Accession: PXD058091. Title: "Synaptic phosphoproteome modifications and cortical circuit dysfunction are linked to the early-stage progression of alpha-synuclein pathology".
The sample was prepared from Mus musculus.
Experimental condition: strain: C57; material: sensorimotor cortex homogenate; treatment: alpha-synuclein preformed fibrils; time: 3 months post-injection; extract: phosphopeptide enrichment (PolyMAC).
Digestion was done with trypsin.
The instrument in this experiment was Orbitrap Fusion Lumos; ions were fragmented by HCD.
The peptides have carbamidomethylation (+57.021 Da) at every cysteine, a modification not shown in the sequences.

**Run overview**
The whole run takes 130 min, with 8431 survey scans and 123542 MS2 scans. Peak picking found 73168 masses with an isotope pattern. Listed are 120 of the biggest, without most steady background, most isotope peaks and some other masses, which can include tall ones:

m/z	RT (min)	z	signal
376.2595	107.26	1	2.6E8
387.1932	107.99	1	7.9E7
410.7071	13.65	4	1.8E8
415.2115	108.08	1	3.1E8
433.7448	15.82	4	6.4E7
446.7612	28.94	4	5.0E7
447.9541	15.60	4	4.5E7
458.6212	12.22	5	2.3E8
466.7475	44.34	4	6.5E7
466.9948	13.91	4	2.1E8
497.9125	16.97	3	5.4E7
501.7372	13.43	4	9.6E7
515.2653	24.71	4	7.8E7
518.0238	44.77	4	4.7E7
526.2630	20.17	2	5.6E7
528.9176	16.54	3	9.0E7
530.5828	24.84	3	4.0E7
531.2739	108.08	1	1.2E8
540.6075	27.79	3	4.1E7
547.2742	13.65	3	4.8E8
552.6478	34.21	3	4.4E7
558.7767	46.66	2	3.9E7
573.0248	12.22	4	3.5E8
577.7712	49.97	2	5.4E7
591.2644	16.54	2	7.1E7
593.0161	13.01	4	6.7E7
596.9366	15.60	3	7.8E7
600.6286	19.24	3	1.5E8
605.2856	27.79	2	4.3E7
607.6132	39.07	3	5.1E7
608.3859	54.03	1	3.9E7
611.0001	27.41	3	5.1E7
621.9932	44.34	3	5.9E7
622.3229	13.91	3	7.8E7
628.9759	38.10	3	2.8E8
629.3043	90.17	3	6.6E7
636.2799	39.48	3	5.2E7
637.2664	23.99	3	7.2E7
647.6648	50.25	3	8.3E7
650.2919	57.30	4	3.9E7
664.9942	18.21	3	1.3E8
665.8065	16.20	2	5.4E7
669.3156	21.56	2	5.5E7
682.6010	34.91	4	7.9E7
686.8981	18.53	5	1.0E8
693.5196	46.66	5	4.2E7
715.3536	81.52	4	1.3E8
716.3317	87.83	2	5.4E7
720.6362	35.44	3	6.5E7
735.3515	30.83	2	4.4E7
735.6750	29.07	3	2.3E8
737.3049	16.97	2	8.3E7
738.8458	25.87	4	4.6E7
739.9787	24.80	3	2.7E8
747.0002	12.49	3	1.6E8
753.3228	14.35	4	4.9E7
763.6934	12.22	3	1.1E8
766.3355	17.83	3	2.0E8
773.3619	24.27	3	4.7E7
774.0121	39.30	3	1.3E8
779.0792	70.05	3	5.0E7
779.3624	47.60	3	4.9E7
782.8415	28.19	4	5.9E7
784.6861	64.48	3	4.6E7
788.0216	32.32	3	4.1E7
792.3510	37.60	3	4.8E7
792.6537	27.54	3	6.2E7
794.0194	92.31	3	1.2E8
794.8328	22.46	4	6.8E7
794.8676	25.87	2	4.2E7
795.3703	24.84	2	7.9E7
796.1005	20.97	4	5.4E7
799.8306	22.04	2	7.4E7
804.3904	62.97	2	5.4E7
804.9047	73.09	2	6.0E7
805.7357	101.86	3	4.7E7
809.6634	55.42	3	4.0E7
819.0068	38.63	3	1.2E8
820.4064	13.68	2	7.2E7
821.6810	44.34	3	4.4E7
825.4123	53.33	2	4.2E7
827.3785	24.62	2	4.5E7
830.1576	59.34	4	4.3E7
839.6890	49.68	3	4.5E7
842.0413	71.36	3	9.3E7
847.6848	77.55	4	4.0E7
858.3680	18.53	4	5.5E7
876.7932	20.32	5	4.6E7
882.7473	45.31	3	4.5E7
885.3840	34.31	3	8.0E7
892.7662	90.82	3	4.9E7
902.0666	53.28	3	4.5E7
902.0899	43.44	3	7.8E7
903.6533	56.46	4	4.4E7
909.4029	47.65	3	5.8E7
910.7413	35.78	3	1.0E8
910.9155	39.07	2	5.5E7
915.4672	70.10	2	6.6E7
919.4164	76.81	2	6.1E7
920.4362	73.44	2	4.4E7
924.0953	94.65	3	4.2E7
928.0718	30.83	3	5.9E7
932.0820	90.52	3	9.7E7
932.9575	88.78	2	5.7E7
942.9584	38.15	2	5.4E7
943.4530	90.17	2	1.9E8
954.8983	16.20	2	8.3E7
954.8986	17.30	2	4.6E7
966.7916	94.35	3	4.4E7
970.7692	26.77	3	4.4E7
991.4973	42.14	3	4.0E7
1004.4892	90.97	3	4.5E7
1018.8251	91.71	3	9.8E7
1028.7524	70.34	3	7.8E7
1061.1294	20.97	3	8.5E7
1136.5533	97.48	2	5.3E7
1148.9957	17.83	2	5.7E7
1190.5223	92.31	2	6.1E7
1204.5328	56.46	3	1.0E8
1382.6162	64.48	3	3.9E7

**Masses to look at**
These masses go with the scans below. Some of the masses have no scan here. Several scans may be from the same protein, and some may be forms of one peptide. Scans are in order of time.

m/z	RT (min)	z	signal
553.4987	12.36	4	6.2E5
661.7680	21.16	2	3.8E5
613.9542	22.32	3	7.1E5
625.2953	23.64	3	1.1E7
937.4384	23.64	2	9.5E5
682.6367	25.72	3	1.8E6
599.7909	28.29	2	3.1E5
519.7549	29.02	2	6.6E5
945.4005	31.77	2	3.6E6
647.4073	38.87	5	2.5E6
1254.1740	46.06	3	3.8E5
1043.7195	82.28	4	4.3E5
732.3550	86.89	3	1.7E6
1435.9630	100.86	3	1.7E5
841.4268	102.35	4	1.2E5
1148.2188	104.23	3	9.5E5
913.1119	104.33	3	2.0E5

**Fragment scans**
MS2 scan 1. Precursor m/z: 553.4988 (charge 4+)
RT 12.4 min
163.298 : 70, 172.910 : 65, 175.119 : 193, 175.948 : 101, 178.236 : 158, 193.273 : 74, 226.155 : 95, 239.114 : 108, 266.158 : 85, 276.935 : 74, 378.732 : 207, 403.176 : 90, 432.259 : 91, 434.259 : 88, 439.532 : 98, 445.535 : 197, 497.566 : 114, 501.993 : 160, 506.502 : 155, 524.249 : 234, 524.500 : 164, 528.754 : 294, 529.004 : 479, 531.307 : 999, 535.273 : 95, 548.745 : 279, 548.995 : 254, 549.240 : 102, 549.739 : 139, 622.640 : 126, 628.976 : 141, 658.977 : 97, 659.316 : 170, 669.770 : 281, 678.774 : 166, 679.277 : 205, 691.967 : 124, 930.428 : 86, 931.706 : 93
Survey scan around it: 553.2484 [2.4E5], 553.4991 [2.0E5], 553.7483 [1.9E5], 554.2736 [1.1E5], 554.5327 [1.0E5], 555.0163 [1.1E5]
Candidate peptides:
1) HTCSNLERECS(ph)PKPMKR via the M+1 peak	0.55
2) HTCS(ph)NLERECSPKPMKR via the M+1 peak	0.30
3) something unlisted	0.15
Peak annotations (top candidate):
- y1, 175.119
- int. PK, 226.155
- b2, 239.114
- y4^2, 266.158
- y6^2, 378.732
- y3, 434.259
- p-98^4, 528.754
- p-98^4 iso1, 529.004
- y4, 531.307
- p-18^4, 548.745
- p-17^4, 548.995
- b11-98^2, 678.774
- b11-98^2 iso1, 679.277

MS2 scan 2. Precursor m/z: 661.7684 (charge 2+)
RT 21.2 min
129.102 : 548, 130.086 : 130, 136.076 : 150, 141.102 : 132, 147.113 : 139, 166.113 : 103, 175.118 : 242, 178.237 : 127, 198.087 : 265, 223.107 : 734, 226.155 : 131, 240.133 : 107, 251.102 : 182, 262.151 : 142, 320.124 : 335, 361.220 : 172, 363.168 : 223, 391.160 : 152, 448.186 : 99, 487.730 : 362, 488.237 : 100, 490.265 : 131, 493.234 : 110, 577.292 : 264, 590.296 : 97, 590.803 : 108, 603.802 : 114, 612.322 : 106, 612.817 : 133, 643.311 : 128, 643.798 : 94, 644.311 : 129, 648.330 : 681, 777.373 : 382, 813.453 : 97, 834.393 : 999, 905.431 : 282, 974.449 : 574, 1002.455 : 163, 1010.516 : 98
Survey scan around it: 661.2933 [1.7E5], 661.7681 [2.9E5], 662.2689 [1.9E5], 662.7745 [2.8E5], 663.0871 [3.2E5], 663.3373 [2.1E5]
Candidate peptides:
1) SYS(ph)AGEASEVSR	0.99
Peak annotations:
- immonium Y, 136.076
- y1, 175.118
- a2, 223.107
- b2, 251.102
- y2, 262.151
- b3-98, 320.124
- y3, 361.220
- b4-98, 391.160
- b5-98, 448.186
- y10-98^2, 487.730
- y4, 490.265
- y5, 577.292
- y6, 648.330
- y7, 777.373
- y8, 834.393
- y9, 905.431
- y10-98, 974.449

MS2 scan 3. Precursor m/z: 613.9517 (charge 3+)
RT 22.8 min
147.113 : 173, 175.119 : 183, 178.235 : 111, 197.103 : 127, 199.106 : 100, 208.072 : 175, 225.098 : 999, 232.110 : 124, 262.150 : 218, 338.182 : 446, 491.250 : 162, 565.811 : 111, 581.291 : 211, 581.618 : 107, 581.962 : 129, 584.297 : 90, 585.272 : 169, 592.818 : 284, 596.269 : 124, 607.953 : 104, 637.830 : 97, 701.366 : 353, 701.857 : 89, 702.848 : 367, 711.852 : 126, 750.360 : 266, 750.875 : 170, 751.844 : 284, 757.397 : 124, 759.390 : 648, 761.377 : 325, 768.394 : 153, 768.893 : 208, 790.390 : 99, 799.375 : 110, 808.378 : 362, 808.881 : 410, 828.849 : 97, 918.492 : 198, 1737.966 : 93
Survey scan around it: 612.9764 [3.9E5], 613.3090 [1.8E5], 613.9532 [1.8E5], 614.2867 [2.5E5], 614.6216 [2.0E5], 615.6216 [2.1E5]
Candidate peptides:
1) SHLMSTVRS(ph)PTATESR	0.70
2) SHLMS(ph)TVRSPTATESR	0.15
3) something unlisted	0.15
Peak annotations (top candidate):
- y1, 175.119
- a2, 197.103
- int. PT, 199.106
- b2, 225.098
- y2, 262.150
- b3, 338.182
- b9-98^2, 491.250
- p-98^3, 581.291
- p-18^3, 607.953
- y13-98^2, 702.848
- y14-98^2, 759.390
- y7, 761.377
- y14-18^2, 799.375
- y14^2, 808.378
- y14^2 iso1, 808.881

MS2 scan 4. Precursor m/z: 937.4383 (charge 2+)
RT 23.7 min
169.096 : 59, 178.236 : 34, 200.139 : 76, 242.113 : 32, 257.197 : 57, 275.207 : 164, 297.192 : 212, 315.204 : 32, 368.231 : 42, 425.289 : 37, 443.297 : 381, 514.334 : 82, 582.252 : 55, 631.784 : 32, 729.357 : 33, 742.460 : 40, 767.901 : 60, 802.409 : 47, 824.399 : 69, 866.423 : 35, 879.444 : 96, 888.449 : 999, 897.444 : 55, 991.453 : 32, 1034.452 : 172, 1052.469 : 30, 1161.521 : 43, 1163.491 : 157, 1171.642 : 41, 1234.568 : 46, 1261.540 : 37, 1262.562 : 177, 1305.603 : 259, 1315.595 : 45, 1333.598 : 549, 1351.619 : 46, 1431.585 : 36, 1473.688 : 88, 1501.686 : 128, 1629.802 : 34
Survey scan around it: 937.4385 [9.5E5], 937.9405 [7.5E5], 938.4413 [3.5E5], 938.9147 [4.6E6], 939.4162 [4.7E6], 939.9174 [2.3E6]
Candidate peptides:
1) TAS(ph)FSESRADEVAPAKK	0.90
2) T(ph)ASFSESRADEVAPAKK	0.05
Peak annotations (top candidate):
- int. AP, 169.096
- int. AK, 200.139
- b3-98, 242.113
- y2-18, 257.197
- y2, 275.207
- int. PAK, 297.192
- int. APAK, 368.231
- y4-18, 425.289
- y4, 443.297
- y5, 514.334
- b11-98^2, 582.252
- b12-98^2, 631.784
- y14^2, 767.901
- y15-98^2, 802.409
- p-98^2, 888.449
- b10-98, 1034.452
- b11-98, 1163.491
- y11, 1171.642
- b12-98, 1262.562
- b13-98, 1333.598
- b13, 1431.585
- b15-98, 1501.686

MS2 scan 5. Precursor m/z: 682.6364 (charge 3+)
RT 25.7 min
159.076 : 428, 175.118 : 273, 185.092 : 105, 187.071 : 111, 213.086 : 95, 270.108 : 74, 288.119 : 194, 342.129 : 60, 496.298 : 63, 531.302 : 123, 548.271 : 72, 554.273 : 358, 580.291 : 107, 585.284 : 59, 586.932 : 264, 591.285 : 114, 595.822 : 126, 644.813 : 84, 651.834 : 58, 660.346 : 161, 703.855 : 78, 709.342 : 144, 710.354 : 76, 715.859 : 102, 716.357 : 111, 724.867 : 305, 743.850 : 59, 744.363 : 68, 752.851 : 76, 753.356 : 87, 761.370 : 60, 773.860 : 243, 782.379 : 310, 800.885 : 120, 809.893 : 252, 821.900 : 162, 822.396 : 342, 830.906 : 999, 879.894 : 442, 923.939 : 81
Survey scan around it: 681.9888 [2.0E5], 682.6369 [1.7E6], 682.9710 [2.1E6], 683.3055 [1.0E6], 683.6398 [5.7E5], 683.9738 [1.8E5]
Candidate peptides:
1) TGEPDEEEGTFRSS(ph)IRR	0.40
2) TGEPDEEEGTFRS(ph)SIRR	0.40
3) TGEPDEEEGT(ph)FRSSIRR	0.20
Peak annotations (top candidate):
- b2, 159.076
- y1, 175.118
- int. PD-28, 185.092
- int. GE, 187.071
- int. PD, 213.086
- b3-18, 270.108
- b3, 288.119
- int. EPD, 342.129
- y9-98^2, 531.302
- y9^2, 580.291
- y14^3, 586.932
- y10-98^2, 595.822
- y10^2, 644.813
- y11-98^2, 660.346
- y11^2, 709.342
- y12-98^2, 724.867
- y12^2, 773.860
- y13-98^2, 782.379
- y14-98^2, 830.906
- y14^2, 879.894
- y16-98^2, 923.939

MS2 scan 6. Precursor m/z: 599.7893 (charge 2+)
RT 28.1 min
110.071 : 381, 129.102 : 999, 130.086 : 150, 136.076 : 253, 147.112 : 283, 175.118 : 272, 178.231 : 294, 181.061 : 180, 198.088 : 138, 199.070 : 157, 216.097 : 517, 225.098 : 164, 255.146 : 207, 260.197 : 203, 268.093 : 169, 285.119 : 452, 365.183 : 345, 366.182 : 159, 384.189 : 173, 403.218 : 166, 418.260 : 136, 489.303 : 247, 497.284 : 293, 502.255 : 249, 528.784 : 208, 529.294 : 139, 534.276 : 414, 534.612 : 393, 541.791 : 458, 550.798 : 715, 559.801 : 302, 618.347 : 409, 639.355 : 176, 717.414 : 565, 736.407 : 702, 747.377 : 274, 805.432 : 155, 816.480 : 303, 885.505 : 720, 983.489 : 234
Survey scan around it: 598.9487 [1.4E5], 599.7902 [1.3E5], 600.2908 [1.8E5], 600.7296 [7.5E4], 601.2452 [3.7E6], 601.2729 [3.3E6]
Candidate peptides:
1) SQS(ph)VVEAGTLK	0.99
Peak annotations:
- y1-18, 129.102
- y1-17, 130.086
- y1, 147.112
- b2-18, 198.088
- b2-17, 199.070
- b2, 216.097
- y2, 260.197
- b3-98, 285.119
- b4-98, 384.189
- y4, 418.260
- y5, 489.303
- p-98^2, 550.798
- y6, 618.347
- y7, 717.414
- y8, 816.480
- y9-98, 885.505
- y9, 983.489

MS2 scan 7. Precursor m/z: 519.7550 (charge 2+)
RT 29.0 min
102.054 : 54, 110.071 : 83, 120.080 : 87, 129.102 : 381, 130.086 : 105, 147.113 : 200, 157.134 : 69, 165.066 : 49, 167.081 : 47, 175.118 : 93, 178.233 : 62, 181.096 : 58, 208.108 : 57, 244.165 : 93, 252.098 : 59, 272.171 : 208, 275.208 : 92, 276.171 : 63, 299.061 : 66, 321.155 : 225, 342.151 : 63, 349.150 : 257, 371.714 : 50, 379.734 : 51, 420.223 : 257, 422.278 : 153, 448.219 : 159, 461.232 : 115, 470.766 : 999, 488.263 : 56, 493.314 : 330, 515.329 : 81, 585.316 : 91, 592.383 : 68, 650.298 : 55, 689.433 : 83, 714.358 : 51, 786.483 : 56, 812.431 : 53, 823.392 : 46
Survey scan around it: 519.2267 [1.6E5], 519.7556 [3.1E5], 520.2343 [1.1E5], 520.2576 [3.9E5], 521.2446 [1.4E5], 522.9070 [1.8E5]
Candidate peptides:
1) (pyro)-QAS(ph)PVAFKK	0.99
Peak annotations:
- immonium F, 120.080
- y1-18, 129.102
- y1-17, 130.086
- y1, 147.113
- b2-18, 165.066
- b3-98, 252.098
- y2, 275.208
- int. FK, 276.171
- b4-98, 349.150
- y7-98^2, 379.734
- y3, 422.278
- b5-98, 448.219
- p-98^2, 470.766
- y4, 493.314
- y5, 592.383
- y6, 689.433

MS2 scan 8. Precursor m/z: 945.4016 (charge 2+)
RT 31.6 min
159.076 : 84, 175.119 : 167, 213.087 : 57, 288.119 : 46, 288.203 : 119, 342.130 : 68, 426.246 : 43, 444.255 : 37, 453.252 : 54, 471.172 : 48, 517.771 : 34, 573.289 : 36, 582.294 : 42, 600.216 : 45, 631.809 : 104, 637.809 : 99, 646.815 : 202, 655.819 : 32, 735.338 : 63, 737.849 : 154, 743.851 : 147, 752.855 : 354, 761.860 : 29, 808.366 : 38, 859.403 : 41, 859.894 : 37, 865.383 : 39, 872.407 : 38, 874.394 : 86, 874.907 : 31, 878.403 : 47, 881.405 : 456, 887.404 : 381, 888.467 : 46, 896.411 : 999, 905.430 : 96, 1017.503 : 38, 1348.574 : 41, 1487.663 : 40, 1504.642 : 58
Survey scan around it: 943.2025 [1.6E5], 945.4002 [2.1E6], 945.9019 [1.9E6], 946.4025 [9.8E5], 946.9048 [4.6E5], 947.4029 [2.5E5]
Candidate peptides:
1) TGEPDEEEGTFRSS(ph)IR	0.55
2) TGEPDEEEGTFRS(ph)SIR	0.40
Peak annotations (top candidate):
- b2, 159.076
- y1, 175.119
- int. PD, 213.087
- b3, 288.119
- y2, 288.203
- int. EPD, 342.130
- y4-98, 444.255
- y8-98^2, 453.252
- int. EPDE, 471.172
- y9-98^2, 517.771
- y10-98^2, 582.294
- int. PDEEE, 600.216
- y11-98^2, 646.815
- y13-98^2, 752.855
- p-98^2, 896.411
- b12, 1348.574

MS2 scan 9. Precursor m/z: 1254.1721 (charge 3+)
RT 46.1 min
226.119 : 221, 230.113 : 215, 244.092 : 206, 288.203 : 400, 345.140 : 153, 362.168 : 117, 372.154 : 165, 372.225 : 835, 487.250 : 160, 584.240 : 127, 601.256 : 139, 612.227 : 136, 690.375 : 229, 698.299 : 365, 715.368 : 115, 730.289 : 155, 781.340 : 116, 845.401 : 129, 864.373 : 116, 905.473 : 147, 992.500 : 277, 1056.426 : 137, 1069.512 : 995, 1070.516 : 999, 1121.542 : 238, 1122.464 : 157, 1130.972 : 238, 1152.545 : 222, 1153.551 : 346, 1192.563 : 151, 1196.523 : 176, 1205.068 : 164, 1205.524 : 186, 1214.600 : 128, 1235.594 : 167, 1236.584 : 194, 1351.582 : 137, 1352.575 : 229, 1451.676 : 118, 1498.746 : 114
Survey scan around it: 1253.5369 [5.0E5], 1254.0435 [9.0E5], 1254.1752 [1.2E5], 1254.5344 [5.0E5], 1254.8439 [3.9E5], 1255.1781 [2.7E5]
Candidate peptides:
1) AEEDS(ph)GNQNSEQIPDGGGGGGGGSDSEAESSQSSLDLR	0.25
2) AEEDSGNQNS(ph)EQIPDGGGGGGGGSDSEAESSQSSLDLR	0.15
3) AEEDSGNQNSEQIPDGGGGGGGGSDS(ph)EAESSQSSLDLR	0.10
4) AEEDSGNQNSEQIPDGGGGGGGGS(ph)DSEAESSQSSLDLR	0.05
5) something unlisted	0.45
Peak annotations (top candidate):
- y2, 288.203
- y6, 690.375
- y8, 905.473
- y9, 992.500
- y10, 1121.542
- y25-18^2, 1130.972
- y11, 1192.563
- y26^2, 1196.523

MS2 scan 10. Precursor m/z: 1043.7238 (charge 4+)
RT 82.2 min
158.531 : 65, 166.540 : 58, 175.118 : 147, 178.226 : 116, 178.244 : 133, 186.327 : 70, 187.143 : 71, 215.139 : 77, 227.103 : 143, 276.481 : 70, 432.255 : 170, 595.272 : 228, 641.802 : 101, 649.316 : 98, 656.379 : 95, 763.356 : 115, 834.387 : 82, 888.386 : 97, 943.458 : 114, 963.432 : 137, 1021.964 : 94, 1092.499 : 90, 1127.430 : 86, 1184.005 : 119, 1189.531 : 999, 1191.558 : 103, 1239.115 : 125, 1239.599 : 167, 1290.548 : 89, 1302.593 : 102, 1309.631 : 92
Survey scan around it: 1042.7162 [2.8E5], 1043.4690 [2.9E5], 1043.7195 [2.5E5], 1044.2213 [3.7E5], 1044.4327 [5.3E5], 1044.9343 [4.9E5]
Candidate peptides: not identified

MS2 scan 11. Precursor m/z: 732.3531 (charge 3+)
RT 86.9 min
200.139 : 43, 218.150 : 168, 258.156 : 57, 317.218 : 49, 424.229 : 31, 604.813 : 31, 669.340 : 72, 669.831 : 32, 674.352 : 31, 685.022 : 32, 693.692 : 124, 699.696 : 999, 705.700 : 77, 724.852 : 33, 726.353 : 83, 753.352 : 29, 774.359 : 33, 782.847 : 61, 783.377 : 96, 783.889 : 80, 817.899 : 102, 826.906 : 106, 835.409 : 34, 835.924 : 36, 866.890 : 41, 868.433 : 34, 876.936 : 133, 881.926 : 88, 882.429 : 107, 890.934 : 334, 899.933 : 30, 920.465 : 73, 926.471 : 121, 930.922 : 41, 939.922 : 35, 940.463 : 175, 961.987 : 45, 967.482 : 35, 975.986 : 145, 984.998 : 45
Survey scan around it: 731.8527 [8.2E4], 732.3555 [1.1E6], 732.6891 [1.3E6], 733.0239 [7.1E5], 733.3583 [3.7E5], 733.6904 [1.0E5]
Candidate peptides:
1) RTPS(ph)EAERWLEEVSQVAK	0.95
Peak annotations:
- y2-18, 200.139
- y2, 218.150
- b2, 258.156
- y3, 317.218
- b4-98, 424.229
- b10-98^2, 604.813
- b11-98^2, 669.340
- p-98^3, 699.696
- p-18^3, 726.353
- b7-98, 753.352
- b12^2, 782.847
- b14-98^2, 826.906
- b14-18^2, 866.890
- b15-98^2, 890.934
- y16-98^2, 920.465
- b15-18^2, 930.922
- b15^2, 939.922
- b16-98^2, 940.463
- b17-98^2, 975.986

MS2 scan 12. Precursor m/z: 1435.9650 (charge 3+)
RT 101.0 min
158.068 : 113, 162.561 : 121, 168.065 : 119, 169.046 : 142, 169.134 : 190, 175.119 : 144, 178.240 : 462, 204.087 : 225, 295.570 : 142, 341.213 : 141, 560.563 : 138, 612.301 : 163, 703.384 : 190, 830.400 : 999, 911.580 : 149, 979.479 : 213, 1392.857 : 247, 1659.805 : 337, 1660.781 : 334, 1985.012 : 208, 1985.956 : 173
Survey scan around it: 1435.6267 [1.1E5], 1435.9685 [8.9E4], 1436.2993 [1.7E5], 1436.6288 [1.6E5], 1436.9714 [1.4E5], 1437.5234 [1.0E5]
Candidate peptides:
1) SVS(ph)WADSAMVLEEGS(ph)PGETQVPVEPPELEDFEAALGTDR via the M+1 peak	0.15
2) SVSWADS(ph)AMVLEEGS(ph)PGETQVPVEPPELEDFEAALGTDR via the M+1 peak	0.15
3) S(ph)VSWADSAMVLEEGS(ph)PGETQVPVEPPELEDFEAALGTDR via the M+1 peak	0.15
4) something unlisted	0.55
Peak annotations (top candidate):
- y1, 175.119
- int. PGETQV, 612.301
- y7, 703.384
- y15^2, 830.400
- y9, 979.479
- y15, 1659.805

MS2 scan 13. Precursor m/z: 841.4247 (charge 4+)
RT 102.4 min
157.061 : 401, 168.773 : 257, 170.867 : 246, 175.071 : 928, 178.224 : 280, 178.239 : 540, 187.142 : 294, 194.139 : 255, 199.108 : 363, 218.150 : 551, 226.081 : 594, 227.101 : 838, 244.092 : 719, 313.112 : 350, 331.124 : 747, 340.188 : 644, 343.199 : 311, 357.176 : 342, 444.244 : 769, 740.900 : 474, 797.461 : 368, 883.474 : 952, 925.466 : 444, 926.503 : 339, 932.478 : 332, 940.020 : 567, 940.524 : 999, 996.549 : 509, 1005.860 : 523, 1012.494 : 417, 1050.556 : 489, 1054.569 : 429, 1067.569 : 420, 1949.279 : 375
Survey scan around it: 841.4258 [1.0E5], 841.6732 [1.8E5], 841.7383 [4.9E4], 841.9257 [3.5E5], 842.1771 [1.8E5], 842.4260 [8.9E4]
Candidate peptides:
1) SSSSPELQTLQDILGDLGDKIDIGRLS(ph)PEAK	0.90
Peak annotations:
- b2-18, 157.061
- b2, 175.071
- int. PE-28, 199.108
- y2, 218.150
- int. PE, 227.101
- b3-18, 244.092
- b4-18, 331.124
- int. PEL, 340.188
- int. LQT, 343.199
- int. LQD, 357.176
- y4, 444.244
- y14-98^2, 740.900
- y15-98^2, 797.461
- y17-98^2, 883.474
- y17^2, 932.478
- y18-98^2, 940.020
- y18-98^2 iso1, 940.524
- y19-98^2, 996.549
- b10-18, 1012.494
- y10-98, 1067.569

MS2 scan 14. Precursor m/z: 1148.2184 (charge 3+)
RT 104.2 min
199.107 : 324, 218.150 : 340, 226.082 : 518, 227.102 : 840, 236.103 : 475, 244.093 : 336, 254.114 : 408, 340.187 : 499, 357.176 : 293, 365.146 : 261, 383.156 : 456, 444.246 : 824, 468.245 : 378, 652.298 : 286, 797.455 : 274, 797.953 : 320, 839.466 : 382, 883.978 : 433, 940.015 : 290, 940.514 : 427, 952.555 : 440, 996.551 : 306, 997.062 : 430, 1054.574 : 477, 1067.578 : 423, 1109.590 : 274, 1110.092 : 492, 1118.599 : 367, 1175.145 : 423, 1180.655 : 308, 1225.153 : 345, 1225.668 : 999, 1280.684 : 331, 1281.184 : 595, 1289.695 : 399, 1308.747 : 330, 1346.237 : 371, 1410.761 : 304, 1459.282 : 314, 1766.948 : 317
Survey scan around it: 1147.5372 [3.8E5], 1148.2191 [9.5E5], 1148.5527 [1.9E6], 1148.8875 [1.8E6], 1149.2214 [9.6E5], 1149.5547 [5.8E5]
Candidate peptides:
1) SSSS(ph)PELQTLQDILGDLGDKIDIGRLS(ph)PEAK	0.35
2) SSS(ph)SPELQTLQDILGDLGDKIDIGRLS(ph)PEAK	0.20
3) S(ph)SSSPELQTLQDILGDLGDKIDIGRLS(ph)PEAK	0.15
4) SS(ph)SSPELQTLQDILGDLGDKIDIGRLS(ph)PEAK	0.15
5) something unlisted	0.15
Peak annotations (top candidate):
- y2, 218.150
- b3-18, 244.093
- int. PEL, 340.187
- int. LQD, 357.176
- y4, 444.246
- int. PELQ, 468.245
- y15-98^2, 797.455
- y15-98^2 iso1, 797.953
- y8-98, 839.466
- y18-98^2, 940.015
- y18-98^2 iso1, 940.514
- y9-98, 952.555
- y19-98^2, 996.551
- y10-98, 1067.578
- y11-98, 1180.655
- y23-98^2, 1225.153
- y12-98, 1308.747

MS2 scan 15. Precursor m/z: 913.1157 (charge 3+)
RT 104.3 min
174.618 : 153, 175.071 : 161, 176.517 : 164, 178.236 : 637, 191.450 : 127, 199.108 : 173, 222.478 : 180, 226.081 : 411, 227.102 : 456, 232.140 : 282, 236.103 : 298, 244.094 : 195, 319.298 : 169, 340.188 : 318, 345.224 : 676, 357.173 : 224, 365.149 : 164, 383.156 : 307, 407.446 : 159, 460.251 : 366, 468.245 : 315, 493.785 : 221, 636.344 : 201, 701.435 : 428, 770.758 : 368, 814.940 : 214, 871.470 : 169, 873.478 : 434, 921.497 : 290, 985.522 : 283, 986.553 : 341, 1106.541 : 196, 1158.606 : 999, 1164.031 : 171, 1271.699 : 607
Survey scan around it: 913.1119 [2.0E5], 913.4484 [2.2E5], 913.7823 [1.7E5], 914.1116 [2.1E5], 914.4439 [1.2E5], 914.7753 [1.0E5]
Candidate peptides:
1) SSSS(ph)PELQTLQDILGDLGDKIDIGR	0.60
2) SSS(ph)SPELQTLQDILGDLGDKIDIGR	0.25
3) something unlisted	0.15
Peak annotations (top candidate):
- b2, 175.071
- int. PE-28, 199.108
- int. PE, 227.102
- y2, 232.140
- b3-18, 244.094
- int. PEL, 340.188
- y3, 345.224
- int. LQD, 357.173
- y4, 460.251
- int. PELQ, 468.245
- y9^2, 493.785
- y12^2, 636.344
- y6, 701.435
- y8, 873.478
- y17^2, 921.497
- y18^2, 985.522
- y9, 986.553
- y11, 1158.606
- y12, 1271.699

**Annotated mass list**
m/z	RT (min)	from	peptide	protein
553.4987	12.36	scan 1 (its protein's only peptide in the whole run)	HTCSNLERECS(ph)PKPMKR via the M+1 peak (site uncertain)	Clvs1 (rests on one peptide)
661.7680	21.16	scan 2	SYS(ph)AGEASEVSR	Hecw1
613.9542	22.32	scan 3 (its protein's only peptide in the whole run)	SHLMSTVRS(ph)PTATESR (site uncertain)	Flcn (rests on one peptide)
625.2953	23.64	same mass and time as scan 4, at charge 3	TAS(ph)FSESRADEVAPAKK (site uncertain)	Acly
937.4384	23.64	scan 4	TAS(ph)FSESRADEVAPAKK (site uncertain)	Acly
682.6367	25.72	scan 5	TGEPDEEEGTFRSS(ph)IRR (site uncertain)	Fxyd1
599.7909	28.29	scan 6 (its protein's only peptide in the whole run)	SQS(ph)VVEAGTLK	Clvs1 (rests on one peptide)
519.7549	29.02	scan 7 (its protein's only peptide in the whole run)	(pyro)-QAS(ph)PVAFKK	Npy1r (rests on one peptide)
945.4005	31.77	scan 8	TGEPDEEEGTFRSS(ph)IR (site uncertain)	Fxyd1
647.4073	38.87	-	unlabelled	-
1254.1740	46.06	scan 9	AEEDS(ph)GNQNSEQIPDGGGGGGGGSDSEAESSQSSLDLR (only a guess)	Hecw1, if the peptide is right
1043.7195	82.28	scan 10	unlabelled	-
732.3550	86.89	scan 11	RTPS(ph)EAERWLEEVSQVAK	Numbl
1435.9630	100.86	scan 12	SVS(ph)WADSAMVLEEGS(ph)PGETQVPVEPPELEDFEAALGTDR via the M+1 peak (only a guess)	Tsc2, if the peptide is right
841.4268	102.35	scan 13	SSSSPELQTLQDILGDLGDKIDIGRLS(ph)PEAK	Tsc2
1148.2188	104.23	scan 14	SSSS(ph)PELQTLQDILGDLGDKIDIGRLS(ph)PEAK (site uncertain)	Tsc2
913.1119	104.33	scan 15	SSSS(ph)PELQTLQDILGDLGDKIDIGR (site uncertain)	Tsc2

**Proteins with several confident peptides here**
- Scans 1 and 6: 2 peptides of Clavesin-1 (Clvs1, Q9D4C9). These scans cover residues 310-337 of its 354 residues.
- Scans 5 and 8: 2 peptides of Phospholemman (Fxyd1, Q9Z239). These scans cover residues 70-86 of its 92 residues.
- Scans 13, 14 and 15: 2 peptides of Tuberin (Tsc2, Q61037). These scans cover residues 1386-1416 of its 1814 residues. Scan 12 may belong here too.